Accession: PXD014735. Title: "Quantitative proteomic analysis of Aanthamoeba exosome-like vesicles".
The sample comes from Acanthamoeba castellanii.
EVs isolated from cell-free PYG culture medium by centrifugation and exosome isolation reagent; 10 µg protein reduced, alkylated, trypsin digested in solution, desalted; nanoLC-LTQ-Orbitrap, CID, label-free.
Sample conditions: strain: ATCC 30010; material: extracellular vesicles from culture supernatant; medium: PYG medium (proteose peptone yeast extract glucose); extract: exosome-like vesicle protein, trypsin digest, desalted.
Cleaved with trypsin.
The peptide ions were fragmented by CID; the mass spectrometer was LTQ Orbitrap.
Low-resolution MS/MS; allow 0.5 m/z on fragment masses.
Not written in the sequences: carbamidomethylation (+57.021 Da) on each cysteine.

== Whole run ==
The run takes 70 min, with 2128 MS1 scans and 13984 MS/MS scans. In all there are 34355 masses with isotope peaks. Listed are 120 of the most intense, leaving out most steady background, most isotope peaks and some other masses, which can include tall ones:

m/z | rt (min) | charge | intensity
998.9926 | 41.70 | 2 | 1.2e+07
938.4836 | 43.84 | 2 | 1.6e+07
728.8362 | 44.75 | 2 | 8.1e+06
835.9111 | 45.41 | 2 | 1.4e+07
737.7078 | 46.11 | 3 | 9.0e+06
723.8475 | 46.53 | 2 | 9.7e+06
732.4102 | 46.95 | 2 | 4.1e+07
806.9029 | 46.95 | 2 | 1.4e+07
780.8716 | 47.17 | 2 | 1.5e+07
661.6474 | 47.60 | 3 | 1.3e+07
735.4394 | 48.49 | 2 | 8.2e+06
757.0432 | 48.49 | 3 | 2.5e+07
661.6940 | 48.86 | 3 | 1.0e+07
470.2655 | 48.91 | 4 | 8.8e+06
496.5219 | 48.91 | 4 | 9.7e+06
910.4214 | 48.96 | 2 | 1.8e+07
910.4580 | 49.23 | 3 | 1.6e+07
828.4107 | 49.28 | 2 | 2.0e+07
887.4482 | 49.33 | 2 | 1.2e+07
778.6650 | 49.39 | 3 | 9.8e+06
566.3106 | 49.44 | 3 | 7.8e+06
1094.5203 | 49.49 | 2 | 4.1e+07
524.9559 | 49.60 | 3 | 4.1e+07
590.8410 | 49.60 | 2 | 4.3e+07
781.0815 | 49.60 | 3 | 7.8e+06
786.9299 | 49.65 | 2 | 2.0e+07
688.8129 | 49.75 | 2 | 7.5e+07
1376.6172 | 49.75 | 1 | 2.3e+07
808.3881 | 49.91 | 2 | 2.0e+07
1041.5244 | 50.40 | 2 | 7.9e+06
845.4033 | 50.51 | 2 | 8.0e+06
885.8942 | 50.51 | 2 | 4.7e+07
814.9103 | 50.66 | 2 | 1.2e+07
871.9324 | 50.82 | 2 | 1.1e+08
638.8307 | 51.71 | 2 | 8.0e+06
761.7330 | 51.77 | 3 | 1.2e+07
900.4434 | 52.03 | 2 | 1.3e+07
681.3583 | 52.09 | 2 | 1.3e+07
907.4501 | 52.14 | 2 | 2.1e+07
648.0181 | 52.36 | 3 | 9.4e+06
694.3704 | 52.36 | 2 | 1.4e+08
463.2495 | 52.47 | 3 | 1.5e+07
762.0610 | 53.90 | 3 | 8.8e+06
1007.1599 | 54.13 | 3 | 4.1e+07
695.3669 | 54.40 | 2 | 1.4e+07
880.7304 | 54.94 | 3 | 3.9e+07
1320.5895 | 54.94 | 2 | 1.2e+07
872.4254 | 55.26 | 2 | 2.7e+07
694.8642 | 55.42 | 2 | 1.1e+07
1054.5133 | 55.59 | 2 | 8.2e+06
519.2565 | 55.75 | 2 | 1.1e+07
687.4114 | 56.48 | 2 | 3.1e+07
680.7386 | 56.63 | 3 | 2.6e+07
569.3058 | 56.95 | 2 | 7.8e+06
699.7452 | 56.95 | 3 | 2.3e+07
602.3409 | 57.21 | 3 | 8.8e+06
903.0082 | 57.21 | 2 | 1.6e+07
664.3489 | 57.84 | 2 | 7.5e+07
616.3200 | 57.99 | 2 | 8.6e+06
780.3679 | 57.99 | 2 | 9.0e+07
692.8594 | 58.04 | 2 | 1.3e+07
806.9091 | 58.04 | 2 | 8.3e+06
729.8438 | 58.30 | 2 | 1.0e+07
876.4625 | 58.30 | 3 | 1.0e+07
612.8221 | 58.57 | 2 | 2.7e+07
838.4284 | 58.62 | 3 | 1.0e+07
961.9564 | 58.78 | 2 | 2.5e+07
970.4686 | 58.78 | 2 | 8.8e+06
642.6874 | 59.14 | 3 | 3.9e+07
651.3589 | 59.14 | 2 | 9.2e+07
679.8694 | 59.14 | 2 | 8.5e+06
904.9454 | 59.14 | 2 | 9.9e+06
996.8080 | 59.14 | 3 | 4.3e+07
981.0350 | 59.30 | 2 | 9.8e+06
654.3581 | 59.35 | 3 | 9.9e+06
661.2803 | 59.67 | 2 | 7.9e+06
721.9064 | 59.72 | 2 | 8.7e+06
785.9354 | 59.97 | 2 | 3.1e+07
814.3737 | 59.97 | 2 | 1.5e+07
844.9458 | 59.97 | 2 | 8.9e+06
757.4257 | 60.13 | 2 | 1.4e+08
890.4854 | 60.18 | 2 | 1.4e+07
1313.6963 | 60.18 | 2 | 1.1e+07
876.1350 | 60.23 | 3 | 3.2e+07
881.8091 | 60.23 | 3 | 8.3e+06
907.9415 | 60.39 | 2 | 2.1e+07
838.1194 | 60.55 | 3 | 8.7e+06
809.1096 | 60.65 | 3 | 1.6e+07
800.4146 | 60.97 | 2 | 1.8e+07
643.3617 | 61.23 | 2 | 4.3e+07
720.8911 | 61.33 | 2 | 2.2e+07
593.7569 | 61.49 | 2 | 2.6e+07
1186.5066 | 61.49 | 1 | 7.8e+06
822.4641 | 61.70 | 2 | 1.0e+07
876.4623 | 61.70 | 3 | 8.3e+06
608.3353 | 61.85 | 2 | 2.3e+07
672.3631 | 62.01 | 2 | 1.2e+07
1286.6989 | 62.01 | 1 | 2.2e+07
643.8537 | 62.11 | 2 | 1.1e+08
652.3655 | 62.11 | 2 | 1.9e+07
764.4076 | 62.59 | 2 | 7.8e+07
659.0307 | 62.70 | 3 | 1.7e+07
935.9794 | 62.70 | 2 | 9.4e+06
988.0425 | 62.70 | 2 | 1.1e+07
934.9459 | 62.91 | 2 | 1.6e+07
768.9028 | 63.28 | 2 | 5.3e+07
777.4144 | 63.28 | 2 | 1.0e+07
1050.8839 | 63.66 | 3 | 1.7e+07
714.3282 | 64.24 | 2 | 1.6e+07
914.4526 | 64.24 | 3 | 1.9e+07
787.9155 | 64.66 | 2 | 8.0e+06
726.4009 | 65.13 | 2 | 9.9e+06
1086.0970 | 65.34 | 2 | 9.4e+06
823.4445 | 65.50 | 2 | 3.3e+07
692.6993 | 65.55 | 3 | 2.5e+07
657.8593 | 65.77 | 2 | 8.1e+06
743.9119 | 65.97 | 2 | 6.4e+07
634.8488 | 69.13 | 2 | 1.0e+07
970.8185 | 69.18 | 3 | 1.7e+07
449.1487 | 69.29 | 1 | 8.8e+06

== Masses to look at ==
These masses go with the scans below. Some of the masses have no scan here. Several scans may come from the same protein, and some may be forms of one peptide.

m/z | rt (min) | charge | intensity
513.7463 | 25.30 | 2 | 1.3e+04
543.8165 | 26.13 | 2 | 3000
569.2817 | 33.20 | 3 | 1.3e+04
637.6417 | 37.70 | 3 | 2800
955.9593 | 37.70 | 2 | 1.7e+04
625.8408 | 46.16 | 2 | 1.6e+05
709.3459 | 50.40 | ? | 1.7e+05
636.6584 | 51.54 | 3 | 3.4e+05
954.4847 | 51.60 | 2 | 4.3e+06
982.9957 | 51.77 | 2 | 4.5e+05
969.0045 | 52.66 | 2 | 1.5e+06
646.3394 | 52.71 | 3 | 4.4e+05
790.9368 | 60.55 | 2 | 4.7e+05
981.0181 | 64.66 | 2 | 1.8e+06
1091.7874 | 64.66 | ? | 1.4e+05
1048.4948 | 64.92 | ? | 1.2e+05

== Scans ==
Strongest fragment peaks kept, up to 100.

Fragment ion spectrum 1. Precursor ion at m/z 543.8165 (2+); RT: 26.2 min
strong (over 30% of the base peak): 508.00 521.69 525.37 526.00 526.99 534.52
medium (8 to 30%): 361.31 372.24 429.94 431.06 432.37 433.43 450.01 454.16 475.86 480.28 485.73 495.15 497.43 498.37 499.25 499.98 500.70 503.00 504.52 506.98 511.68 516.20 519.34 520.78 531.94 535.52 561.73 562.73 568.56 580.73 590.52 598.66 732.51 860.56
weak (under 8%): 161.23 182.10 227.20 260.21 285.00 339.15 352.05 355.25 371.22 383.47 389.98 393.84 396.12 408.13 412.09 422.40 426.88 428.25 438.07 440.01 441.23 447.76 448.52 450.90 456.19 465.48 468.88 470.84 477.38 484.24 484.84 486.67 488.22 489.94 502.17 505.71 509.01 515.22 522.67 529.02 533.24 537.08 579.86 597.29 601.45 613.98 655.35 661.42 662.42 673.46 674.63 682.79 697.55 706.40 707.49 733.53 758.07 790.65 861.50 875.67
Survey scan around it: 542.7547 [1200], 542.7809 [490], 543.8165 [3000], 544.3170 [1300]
Likeliest peptide: ILQAAASASVR
Match probability: 0.85
Lower-ranked matches: something else 0.15
Peak annotations: 534.52: precursor-18^2+; 431.06: y(9)^2+; 519.34: y(5); 497.43: b(5); 732.51: y(8); 590.52: y(6); 432.37: y(4); 568.56: b(6); 860.56: y(9); 361.31: y(3); 661.42: y(7); 227.20: b(2); 355.25: b(3); 733.53: y(8) M+1

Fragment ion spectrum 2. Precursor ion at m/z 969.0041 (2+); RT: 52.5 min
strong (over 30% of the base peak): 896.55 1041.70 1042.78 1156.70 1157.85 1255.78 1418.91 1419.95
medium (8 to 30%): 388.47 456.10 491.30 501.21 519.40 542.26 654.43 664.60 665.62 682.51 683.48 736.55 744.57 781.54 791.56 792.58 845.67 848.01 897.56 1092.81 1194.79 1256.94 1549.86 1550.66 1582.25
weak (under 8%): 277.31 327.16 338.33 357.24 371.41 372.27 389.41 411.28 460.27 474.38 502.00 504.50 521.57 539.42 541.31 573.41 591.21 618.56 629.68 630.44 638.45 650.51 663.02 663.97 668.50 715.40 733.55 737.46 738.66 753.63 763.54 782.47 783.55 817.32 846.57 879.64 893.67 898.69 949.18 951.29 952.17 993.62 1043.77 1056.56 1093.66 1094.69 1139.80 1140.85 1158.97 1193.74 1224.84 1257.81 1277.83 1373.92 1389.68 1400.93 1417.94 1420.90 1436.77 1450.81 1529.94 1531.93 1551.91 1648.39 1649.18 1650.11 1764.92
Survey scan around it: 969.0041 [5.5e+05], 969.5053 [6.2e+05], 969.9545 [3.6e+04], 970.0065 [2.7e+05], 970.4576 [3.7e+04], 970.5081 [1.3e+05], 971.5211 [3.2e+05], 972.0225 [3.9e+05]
Likeliest peptide: ELLYYVDPVTDQIVNR
Match probability: 0.99
Peak annotations: 1041.70: y(9); 1156.70: y(10); 1157.85: y(10) M+1; 1042.78: y(9) M+1; 1255.78: y(11); 896.55: b(7); 1418.91: y(12); 845.67: y(7); 781.54: b(6); 1256.94: y(11) M+1; 791.56: y(13)^2+; 848.01: y(14)^2+; 654.43: a(5); 897.56: b(7) M+1; 744.57: y(6); 491.30: a(4); 1549.86: b(13); 388.47: y(3); 682.51: b(5); 1092.81: b(9); 519.40: b(4); 753.63: a(6); 1436.77: b(12); 993.62: b(8); 846.57: y(7) M+1; 338.33: b(3)-18; 782.47: b(6) M+1; 763.54: b(6)-18; 1531.93: b(13)-18; 521.57: y(9)^2+; 1093.66: b(9) M+1; 389.41: y(3) M+1; 371.41: y(3)-17; 1193.74: b(10)

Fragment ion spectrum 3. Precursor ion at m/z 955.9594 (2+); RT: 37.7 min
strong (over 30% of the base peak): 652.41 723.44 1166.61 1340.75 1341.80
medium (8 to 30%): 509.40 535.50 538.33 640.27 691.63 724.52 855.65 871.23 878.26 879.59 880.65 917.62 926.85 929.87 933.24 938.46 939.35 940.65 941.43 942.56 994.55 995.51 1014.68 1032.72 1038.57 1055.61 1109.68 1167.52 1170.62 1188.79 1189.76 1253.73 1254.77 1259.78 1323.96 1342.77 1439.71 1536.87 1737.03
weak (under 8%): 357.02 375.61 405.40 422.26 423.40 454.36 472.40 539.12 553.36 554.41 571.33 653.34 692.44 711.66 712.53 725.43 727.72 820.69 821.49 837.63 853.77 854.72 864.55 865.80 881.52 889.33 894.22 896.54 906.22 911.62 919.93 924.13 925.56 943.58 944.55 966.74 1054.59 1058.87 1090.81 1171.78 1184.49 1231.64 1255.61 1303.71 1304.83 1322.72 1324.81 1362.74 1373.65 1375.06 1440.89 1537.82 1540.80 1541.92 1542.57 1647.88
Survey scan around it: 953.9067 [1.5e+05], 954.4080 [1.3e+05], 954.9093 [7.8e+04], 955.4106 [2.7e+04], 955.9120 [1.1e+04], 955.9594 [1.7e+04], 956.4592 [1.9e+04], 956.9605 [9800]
Likeliest peptide: GVTITVSSGDDGVANYEAR
Match probability: 0.99
Peak annotations: 1340.75: y(13); 723.44: y(6); 652.41: y(5); 1341.80: y(13) M+1; 1166.61: y(11); 538.33: y(4); 1170.62: b(13)-18; 1253.73: y(12); 1167.52: y(11) M+1; 879.59: y(8); 1109.68: y(10); 1439.71: y(14); 994.55: y(9); 724.52: y(6) M+1; 1536.87: b(16); 1188.79: b(13); 1259.78: b(14); 1737.03: b(18); 917.62: b(10); 878.26: y(17)^2+; 1032.72: b(11); 1014.68: b(11)-18; 1189.76: b(13) M+1; 1254.77: y(12) M+1; 880.65: y(8) M+1; 1373.65: b(15); 653.34: y(5) M+1; 454.36: b(5)-18; 1322.72: y(13)-18; 1171.78: b(13)-18 M+1; 472.40: b(5); 1540.80: y(15); 1647.88: b(17)-18; 1537.82: b(16) M+1; 1440.89: y(14) M+1

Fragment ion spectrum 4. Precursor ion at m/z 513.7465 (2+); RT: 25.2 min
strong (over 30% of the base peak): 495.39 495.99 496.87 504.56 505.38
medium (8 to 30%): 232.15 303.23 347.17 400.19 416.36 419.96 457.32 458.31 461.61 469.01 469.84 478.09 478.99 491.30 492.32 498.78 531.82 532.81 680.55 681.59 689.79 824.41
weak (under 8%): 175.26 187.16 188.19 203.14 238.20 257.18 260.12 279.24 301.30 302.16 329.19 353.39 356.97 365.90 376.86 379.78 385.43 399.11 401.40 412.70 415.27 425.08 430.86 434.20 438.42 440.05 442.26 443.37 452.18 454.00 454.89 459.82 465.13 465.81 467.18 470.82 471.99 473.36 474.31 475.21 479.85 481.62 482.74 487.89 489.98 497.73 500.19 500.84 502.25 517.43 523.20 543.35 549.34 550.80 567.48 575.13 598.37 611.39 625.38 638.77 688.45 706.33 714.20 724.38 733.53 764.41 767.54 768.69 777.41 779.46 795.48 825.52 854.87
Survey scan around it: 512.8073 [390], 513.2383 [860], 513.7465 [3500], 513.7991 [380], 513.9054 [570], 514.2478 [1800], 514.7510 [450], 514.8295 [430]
Likeliest peptide: SDGSYTLAGR
Match probability: 0.99
Peak annotations: 504.56: precursor-18^2+; 492.32: b(5)-18; 416.36: y(4); 680.55: y(6); 303.23: y(3); 824.41: y(8); 232.15: y(2) or a(3); 681.59: y(6) M+1; 347.17: b(4); 329.19: b(4)-18; 706.33: b(7)-18; 260.12: b(3); 777.41: b(8)-18; 825.52: y(8) M+1; 611.39: b(6); 517.43: y(5); 203.14: b(2); 724.38: b(7); 795.48: b(8)

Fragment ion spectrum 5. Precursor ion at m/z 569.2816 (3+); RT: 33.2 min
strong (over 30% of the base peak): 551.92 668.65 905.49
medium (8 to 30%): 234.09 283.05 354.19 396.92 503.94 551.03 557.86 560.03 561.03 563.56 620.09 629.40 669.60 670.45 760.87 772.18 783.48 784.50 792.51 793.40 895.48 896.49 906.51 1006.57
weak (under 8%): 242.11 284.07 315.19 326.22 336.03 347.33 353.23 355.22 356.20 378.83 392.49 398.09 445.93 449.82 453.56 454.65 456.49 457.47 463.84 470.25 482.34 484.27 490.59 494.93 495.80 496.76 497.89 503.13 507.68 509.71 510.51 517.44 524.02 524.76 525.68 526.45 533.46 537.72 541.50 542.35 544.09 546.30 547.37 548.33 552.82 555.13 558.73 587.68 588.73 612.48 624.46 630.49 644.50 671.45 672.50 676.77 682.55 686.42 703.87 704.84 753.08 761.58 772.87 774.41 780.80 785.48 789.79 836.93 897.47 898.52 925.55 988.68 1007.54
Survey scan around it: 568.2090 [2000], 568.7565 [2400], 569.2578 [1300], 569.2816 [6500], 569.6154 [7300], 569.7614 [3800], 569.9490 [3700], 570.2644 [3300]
Likeliest peptide: QGNAPGYLIYSSHGNK
Match probability: 0.99
Peak annotations: 668.65: y(12)^2+; 905.49: y(8); 792.51: y(7); 563.56: precursor-18^3+; 896.49: b(9)-18; 396.92: y(7)^2+; 783.48: b(8)-18; 620.09: y(11)^2+; 354.19: b(4)-17; 629.40: y(6); 906.51: y(8) M+1; 760.87: y(14)^2+; 793.40: y(7) M+1; 897.47: b(9)-18 M+1; 542.35: y(5); 630.49: y(6) M+1

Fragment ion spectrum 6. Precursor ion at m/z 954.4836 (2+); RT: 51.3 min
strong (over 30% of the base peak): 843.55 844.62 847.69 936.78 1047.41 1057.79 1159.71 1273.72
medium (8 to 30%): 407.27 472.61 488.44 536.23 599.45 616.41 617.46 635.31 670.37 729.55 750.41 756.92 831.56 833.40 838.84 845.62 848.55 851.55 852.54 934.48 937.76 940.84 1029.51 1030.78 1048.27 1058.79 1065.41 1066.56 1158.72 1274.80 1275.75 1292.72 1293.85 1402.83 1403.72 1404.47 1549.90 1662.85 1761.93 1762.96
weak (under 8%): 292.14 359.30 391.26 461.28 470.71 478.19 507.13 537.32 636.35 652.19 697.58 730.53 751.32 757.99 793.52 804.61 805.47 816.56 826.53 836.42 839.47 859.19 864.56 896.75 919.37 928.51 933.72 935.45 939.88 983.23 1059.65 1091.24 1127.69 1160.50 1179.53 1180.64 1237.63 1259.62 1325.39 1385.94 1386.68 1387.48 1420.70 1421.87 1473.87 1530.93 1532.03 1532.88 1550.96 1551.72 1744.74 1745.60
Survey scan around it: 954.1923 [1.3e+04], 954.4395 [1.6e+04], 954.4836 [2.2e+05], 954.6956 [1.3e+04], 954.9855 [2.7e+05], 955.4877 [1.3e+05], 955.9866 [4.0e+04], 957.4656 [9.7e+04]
Likeliest peptide: VDYGAEDTTINLQELVK
Match probability: 0.99
Peak annotations: 843.55: y(7); 847.69: y(15)^2+; 1057.79: y(9); 1273.72: y(11); 844.62: y(7) M+1; 1274.80: y(11) M+1; 1402.83: y(12); 1158.72: y(10); 1065.41: b(10); 851.55: b(8); 1761.93: b(16); 1066.56: b(10) M+1; 617.46: b(6)-18; 616.41: y(5); 729.55: y(6); 488.44: y(4); 833.40: b(8)-18; 1058.79: y(9) M+1; 407.27: a(4); 750.41: b(7); 852.54: b(8) M+1; 635.31: b(6); 1549.90: b(14); 1762.96: b(16) M+1; 1292.72: b(12); 1662.85: b(15); 599.45: y(5)-17; 934.48: b(9)-18; 1550.96: b(14) M+1; 1530.93: y(14); 1532.03: y(14) M+1; 1473.87: y(13); 1420.70: b(13); 359.30: y(3); 1179.53: b(11); 1180.64: b(11) M+1; 751.32: b(7) M+1; 1421.87: b(13) M+1; 826.53: y(7)-17; 730.53: y(6) M+1

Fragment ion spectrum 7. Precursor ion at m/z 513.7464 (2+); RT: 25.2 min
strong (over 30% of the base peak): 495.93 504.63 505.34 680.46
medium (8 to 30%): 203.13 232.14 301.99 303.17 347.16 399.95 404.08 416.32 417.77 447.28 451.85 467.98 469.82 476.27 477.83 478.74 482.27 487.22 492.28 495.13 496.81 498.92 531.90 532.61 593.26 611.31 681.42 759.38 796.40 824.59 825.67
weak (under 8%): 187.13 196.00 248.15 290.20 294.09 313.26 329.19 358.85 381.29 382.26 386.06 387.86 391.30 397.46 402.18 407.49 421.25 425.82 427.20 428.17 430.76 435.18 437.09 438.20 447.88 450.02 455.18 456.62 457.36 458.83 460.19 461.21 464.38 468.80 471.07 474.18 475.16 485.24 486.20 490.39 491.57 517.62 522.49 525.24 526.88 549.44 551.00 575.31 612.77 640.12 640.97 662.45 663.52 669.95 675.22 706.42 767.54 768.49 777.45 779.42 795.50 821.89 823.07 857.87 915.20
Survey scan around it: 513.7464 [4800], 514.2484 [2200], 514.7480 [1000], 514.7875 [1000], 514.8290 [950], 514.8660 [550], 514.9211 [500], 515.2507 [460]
The same precursor as scan 4 and at about the same time. Shared peaks include scan 4's b(2), b(4), b(6), b(8), y(3), y(4), y(6) and y(8).
Likeliest peptide: SDGSYTLAGR
Match probability: 0.99
Peak annotations: 504.63: precursor-18^2+; 680.46: y(6); 824.59: y(8); 416.32: y(4); 303.17: y(3); 681.42: y(6) M+1; 482.27: a(5); 347.16: b(4); 593.26: b(6)-18; 232.14: a(3) or y(2); 203.13: b(2); 611.31: b(6); 825.67: y(8) M+1; 492.28: b(5)-18; 795.50: b(8); 706.42: b(7)-18; 329.19: b(4)-18; 777.45: b(8)-18; 662.45: y(6)-18

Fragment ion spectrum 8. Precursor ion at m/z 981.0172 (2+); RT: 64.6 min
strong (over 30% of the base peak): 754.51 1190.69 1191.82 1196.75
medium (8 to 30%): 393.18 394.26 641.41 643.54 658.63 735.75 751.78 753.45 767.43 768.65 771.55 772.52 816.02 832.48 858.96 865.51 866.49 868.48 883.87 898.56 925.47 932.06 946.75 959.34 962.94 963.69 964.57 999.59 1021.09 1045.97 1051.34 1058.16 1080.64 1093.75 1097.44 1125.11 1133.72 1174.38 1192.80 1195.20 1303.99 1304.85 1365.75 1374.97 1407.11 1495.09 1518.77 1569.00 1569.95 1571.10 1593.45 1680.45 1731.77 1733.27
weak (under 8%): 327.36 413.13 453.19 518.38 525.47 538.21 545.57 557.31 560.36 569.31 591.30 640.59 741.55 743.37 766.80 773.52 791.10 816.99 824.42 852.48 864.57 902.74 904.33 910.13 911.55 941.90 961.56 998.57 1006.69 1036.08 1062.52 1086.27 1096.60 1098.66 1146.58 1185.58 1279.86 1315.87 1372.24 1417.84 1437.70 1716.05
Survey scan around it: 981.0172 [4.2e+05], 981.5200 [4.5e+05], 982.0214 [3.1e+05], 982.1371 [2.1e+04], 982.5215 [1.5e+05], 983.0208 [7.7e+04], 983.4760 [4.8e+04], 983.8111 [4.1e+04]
Likeliest peptide: LDTNTLLPLDVPLYYPN
Match probability: 0.99
Peak annotations: 1190.69: y(10); 754.51: b(7)-17; 1569.95: b(14) M+1; 771.55: b(7); 1569.00: b(14); 1733.27: y(15); 753.45: b(7)-18; 868.48: b(8); 641.41: b(6)-17; 1303.99: y(11); 964.57: b(9)-17; 963.69: b(9)-18; 393.18: y(3); 1093.75: y(9); 865.51: y(7); 658.63: b(6); 1096.60: b(10); 640.59: b(6)-18; 1716.05: y(15)-17; 545.57: b(5)

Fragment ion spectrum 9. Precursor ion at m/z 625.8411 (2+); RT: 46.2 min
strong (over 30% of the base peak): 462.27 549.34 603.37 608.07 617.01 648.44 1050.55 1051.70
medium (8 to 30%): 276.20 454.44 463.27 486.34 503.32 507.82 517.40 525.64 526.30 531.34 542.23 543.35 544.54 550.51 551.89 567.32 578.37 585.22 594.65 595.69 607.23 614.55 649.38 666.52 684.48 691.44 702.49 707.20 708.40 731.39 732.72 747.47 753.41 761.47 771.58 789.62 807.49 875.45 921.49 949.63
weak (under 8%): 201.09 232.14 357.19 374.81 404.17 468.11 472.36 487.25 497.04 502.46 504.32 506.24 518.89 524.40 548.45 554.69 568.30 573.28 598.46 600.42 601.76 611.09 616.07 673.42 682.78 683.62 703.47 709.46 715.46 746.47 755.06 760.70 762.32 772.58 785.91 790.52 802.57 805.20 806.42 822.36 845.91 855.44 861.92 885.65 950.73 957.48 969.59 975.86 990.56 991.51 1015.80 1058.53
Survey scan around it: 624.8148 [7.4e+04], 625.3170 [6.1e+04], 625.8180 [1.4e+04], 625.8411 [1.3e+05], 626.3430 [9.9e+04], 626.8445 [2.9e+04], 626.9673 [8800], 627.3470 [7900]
Likeliest peptide: TVTSTLVSWTR
Match probability: 0.99
Peak annotations: 617.01: precursor-18^2+; 549.34: y(4); 648.44: y(5); 1050.55: y(9); 1051.70: y(9) M+1; 603.37: b(6); 462.27: y(3); 949.63: y(8); 684.48: b(7)-18; 761.47: y(6); 550.51: y(4) M+1; 276.20: y(2); 702.49: b(7); 649.38: y(5) M+1; 789.62: b(8); 531.34: y(4)-18; 463.27: y(3) M+1; 201.09: b(2); 957.48: b(9)-18; 762.32: y(6) M+1; 1058.53: b(10)-18; 790.52: b(8) M+1; 703.47: b(7) M+1; 950.73: y(8) M+1; 472.36: b(5)-18

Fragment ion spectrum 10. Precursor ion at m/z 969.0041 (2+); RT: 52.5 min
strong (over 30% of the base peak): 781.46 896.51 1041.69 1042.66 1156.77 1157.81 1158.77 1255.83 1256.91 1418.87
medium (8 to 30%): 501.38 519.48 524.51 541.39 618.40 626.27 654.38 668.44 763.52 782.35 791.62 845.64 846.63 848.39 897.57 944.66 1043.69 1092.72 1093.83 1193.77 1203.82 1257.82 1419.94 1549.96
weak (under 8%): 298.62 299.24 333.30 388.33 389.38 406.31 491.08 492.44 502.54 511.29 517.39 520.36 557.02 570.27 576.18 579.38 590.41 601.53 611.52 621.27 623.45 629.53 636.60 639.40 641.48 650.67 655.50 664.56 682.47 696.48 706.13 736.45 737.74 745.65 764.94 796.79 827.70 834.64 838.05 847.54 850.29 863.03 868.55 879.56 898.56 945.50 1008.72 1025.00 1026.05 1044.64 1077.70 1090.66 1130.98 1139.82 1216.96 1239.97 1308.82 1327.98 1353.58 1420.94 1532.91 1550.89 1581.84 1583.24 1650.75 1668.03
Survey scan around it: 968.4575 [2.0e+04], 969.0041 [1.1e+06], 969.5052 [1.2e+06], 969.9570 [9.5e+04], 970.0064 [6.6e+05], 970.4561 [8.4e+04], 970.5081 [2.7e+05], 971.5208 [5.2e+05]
The same precursor as scan 2 and at about the same time. Recurring here: scan 2's y(3), y(7), y(9), y(10), y(11), y(12), y(13)^2+ and y(14)^2+.
Likeliest peptide: ELLYYVDPVTDQIVNR
Match probability: 0.99
Peak annotations: 1041.69: y(9); 1156.77: y(10); 1255.83: y(11); 1418.87: y(12); 1042.66: y(9) M+1; 896.51: b(7); 1256.91: y(11) M+1; 781.46: b(6); 897.57: b(7) M+1; 519.48: b(4); 501.38: b(4)-18 or y(4); 1419.94: y(12) M+1; 1549.96: b(13); 791.62: y(13)^2+; 782.35: b(6) M+1; 845.64: y(7); 654.38: a(5); 1193.77: b(10); 1092.72: b(9); 763.52: b(6)-18; 848.39: y(14)^2+; 944.66: y(8); 682.47: b(5); 664.56: b(5)-18; 1308.82: b(11); 629.53: y(5); 1581.84: y(13); 388.33: y(3); 611.52: y(5)-18; 520.36: b(4) M+1; 1532.91: b(13)-17; 945.50: y(8) M+1; 1550.89: b(13) M+1; 868.55: a(7)

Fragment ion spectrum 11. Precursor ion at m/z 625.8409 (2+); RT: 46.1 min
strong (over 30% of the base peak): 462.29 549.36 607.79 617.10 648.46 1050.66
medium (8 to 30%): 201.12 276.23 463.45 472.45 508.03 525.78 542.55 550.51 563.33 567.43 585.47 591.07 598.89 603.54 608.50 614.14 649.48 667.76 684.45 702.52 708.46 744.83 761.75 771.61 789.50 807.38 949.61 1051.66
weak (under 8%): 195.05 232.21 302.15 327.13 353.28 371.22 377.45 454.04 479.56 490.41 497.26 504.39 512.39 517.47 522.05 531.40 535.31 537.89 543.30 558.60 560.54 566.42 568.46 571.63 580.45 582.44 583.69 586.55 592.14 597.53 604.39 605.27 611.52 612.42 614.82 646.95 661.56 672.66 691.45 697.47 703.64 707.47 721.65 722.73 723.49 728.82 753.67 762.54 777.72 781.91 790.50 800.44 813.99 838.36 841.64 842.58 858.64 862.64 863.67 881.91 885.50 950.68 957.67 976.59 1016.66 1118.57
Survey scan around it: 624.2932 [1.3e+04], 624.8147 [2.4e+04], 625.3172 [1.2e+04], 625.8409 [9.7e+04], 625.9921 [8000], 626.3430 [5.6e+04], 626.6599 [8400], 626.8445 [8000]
The same precursor as scan 9 and at about the same time. Shared peaks include scan 9's b(7), b(8), y(2), y(3), y(4), y(5), y(8) and y(9).
Likeliest peptide: TVTSTLVSWTR
Match probability: 0.99
Peak annotations: 617.10: precursor-18^2+; 648.46: y(5); 549.36: y(4); 1050.66: y(9); 462.29: y(3); 525.78: y(9)^2+; 649.48: y(5) M+1; 684.45: b(7)-18; 1051.66: y(9) M+1; 702.52: b(7); 603.54: b(6); 771.61: b(8)-18; 550.51: y(4) M+1; 585.47: b(6)-18; 463.45: y(3) M+1; 949.61: y(8); 276.23: y(2); 789.50: b(8); 201.12: b(2); 957.67: b(9)-18; 862.64: y(7); 950.68: y(8) M+1; 703.64: b(7) M+1; 586.55: b(6)-18 M+1; 531.40: y(4)-18; 604.39: b(6) M+1; 371.22: b(4)-18; 490.41: b(5)

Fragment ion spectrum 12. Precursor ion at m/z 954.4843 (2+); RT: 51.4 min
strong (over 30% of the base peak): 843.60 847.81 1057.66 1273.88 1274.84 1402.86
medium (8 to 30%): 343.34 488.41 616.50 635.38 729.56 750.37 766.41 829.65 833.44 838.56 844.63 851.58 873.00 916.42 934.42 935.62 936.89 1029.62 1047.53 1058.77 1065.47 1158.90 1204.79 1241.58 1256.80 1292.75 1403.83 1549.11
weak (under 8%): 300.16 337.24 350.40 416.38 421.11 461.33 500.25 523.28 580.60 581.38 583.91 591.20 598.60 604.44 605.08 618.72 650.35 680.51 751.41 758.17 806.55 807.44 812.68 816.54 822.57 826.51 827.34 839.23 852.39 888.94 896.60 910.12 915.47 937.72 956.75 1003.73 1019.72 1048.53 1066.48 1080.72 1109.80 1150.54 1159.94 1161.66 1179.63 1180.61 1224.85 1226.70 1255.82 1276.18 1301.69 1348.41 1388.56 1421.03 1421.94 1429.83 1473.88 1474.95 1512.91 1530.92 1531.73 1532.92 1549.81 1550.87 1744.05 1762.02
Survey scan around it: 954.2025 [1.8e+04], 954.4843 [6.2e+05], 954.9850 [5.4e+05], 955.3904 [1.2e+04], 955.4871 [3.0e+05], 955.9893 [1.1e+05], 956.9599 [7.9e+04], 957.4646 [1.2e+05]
Same precursor as scan 6 and at about the same time. The peaks in common include scan 6's y(7), y(9), y(10), y(11), y(12), y(13), y(14) and y(15)^2+.
Likeliest peptide: VDYGAEDTTINLQELVK
Match probability: 0.99
Peak annotations: 843.60: y(7); 1057.66: y(9); 847.81: y(15)^2+; 1273.88: y(11); 1274.84: y(11) M+1; 1402.86: y(12); 1158.90: y(10); 844.63: y(7) M+1; 488.41: y(4); 838.56: y(15)-18^2+; 1403.83: y(12) M+1; 1292.75: b(12); 833.44: b(8)-18; 635.38: b(6); 1047.53: b(10)-18; 851.58: b(8); 1065.47: b(10); 729.56: y(6); 616.50: y(5); 934.42: b(9)-18; 1058.77: y(9) M+1; 750.37: b(7); 1256.80: y(11)-17; 1531.73: b(14)-18; 1473.88: y(13); 1530.92: y(14); 1549.81: b(14); 1161.66: b(11)-18; 1762.02: b(16); 826.51: y(7)-17; 1744.05: b(16)-18; 350.40: a(3); 1048.53: b(10)-18 M+1; 1159.94: y(10) M+1; 1255.82: y(11)-18; 827.34: y(7)-17 M+1; 956.75: y(8); 1474.95: y(13) M+1; 1179.63: b(11); 1512.91: y(14)-18; 1550.87: b(14) M+1; 852.39: b(8) M+1; 1066.48: b(10) M+1

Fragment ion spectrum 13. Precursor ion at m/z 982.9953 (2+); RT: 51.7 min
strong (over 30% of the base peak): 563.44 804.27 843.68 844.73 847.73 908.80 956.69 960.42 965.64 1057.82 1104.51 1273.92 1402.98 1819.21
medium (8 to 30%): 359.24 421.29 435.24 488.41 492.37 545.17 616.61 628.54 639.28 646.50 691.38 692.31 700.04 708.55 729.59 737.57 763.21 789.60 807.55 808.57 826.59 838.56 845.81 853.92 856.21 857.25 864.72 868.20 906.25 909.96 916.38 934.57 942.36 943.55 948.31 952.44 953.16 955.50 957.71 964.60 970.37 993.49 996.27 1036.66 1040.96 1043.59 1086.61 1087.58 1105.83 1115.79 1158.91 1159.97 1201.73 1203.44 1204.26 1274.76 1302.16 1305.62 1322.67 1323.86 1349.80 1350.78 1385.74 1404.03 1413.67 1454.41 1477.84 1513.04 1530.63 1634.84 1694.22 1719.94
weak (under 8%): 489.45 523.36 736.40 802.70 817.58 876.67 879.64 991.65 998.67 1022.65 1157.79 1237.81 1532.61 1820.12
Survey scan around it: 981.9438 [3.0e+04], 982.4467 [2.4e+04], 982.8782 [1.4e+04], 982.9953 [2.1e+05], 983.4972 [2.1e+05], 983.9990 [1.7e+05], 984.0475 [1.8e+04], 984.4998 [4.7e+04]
Compared with scan 12, the neutral mass is about 57.02 Da heavier. Recurring here: scan 12's y(6), y(7), y(8), y(9), y(10), y(11), y(12) and y(15)^2+. Shifted by that mass: scan 12's b(7) to 807.55 (b(8) here), b(8) to 908.80 (b(9) here), b(12) to 1349.80 (b(13) here), b(16) to 1819.21 (b(17) here).
Likeliest peptide: GVDYGAEDTTINLQELVK
Match probability: 0.99
Peak annotations: 843.68: y(7); 956.69: y(8); 1057.82: y(9); 844.73: y(7) M+1; 1273.92: y(11); 1402.98: y(12); 563.44: b(6); 1819.21: b(17); 908.80: b(9); 847.73: y(15)^2+; 1349.80: b(13); 1158.91: y(10); 488.41: y(4); 789.60: b(8)-18; 1274.76: y(11) M+1; 1350.78: b(13) M+1; 1513.04: y(14)-18; 1694.22: y(15); 909.96: b(9) M+1; 1159.97: y(10) M+1; 616.61: y(5); 492.37: b(5); 1477.84: b(14); 737.57: y(13)^2+; 729.59: y(6); 1719.94: b(16); 826.59: y(7)-17; 1404.03: y(12) M+1; 435.24: b(4); 807.55: b(8); 359.24: y(3); 957.71: y(8) M+1; 489.45: y(4) M+1; 1820.12: b(17) M+1; 991.65: b(10)-18

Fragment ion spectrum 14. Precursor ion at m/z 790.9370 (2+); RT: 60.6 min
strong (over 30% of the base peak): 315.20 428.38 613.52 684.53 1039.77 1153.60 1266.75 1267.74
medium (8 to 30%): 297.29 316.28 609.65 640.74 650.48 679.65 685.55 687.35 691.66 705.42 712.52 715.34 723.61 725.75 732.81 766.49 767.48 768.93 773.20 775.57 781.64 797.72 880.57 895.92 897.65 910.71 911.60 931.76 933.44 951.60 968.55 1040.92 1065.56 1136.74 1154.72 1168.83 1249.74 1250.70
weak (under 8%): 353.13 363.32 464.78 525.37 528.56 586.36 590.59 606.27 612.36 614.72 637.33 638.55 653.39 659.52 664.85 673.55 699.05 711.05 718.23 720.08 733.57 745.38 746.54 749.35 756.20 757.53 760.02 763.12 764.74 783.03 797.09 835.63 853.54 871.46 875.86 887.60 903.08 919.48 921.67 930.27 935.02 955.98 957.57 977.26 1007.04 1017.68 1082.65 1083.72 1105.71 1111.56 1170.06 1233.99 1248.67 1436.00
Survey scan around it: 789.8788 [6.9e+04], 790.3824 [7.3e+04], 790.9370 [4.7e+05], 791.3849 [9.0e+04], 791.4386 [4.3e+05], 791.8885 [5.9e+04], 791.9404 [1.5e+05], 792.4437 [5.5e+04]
Likeliest peptide: no confident match

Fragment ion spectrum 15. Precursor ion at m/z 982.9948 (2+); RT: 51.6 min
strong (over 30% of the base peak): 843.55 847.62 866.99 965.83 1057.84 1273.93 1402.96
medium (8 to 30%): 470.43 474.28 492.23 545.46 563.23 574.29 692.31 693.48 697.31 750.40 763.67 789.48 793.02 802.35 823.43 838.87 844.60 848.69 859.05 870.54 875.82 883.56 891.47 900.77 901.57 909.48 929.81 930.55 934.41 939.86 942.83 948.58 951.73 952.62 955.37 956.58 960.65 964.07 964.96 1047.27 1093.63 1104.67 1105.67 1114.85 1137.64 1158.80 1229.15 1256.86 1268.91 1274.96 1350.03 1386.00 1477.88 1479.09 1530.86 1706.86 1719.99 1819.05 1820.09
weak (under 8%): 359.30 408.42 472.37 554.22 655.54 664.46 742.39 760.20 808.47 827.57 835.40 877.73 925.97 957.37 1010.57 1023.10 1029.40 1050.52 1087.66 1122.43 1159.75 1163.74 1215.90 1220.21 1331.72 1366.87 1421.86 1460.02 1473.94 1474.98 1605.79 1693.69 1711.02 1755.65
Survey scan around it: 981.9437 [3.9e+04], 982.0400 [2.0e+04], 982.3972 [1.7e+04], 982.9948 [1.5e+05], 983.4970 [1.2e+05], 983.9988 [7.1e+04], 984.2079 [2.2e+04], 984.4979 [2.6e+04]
Same precursor as scan 13 and at about the same time. The peaks in common include that scan's b(17), y(3), y(7), y(9), y(10), y(11), y(12) and y(15)^2+.
Likeliest peptide: GVDYGAEDTTINLQELVK
Match probability: 0.99
Peak annotations: 843.55: y(7); 847.62: y(15)^2+; 1057.84: y(9); 1273.93: y(11); 1402.96: y(12); 844.60: y(7) M+1; 1158.80: y(10); 1104.67: b(11)-18; 563.23: b(6); 1530.86: y(14); 1477.88: b(14); 545.46: b(6)-18; 692.31: b(7); 1819.05: b(17); 1820.09: b(17) M+1; 474.28: b(5)-18; 1105.67: b(11)-18 M+1; 1274.96: y(11) M+1; 492.23: b(5); 1719.99: b(16); 470.43: y(4)-18; 1256.86: y(11)-17; 789.48: b(8)-18; 1159.75: y(10) M+1; 1474.98: y(13) M+1; 359.30: y(3); 1473.94: y(13); 664.46: a(7); 1331.72: b(13)-18

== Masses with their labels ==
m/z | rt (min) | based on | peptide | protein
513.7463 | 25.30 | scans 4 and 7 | SDGSYTLAGR | DUF1838 domain-containing protein (L8GUQ6)
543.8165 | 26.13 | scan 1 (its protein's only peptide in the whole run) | ILQAAASASVR | MMS19 nucleotide excision repair protein (L8GZ09) (rests on one peptide)
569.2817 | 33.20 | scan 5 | QGNAPGYLIYSSHGNK | DUF1838 domain-containing protein (L8GUQ6)
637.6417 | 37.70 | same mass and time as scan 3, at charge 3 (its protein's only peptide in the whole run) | GVTITVSSGDDGVANYEAR | Prokumamolisin, putative (L8GD80) (rests on one peptide)
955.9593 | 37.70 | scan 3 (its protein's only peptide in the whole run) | GVTITVSSGDDGVANYEAR | Prokumamolisin, putative (L8GD80) (rests on one peptide)
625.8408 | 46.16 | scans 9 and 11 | TVTSTLVSWTR | DUF1838 domain-containing protein (L8GUQ6)
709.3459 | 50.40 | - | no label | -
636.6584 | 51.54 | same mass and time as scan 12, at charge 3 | VDYGAEDTTINLQELVK | DUF1838 domain-containing protein (L8GUQ6)
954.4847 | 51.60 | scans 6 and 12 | VDYGAEDTTINLQELVK | DUF1838 domain-containing protein (L8GUQ6)
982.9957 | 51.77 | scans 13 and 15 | GVDYGAEDTTINLQELVK | DUF1838 domain-containing protein (L8GUQ6)
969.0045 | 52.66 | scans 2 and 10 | ELLYYVDPVTDQIVNR | DUF1838 domain-containing protein (L8GUQ6)
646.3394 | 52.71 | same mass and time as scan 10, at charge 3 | ELLYYVDPVTDQIVNR | DUF1838 domain-containing protein (L8GUQ6)
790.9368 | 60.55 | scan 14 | no label | -
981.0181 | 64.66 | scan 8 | LDTNTLLPLDVPLYYPN | DUF1838 domain-containing protein (L8GUQ6)
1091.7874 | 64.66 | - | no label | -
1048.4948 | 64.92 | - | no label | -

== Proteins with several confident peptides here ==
- Scans 2, 4, 5, 6, 7, 8, 9, 10, 11, 12, 13 and 15: 7 peptides of DUF1838 domain-containing protein (ACA1_090280, L8GUQ6). These scans cover residues 22-39, 85-110, 145-161, 200-210 and 220-235 of its 299 residues.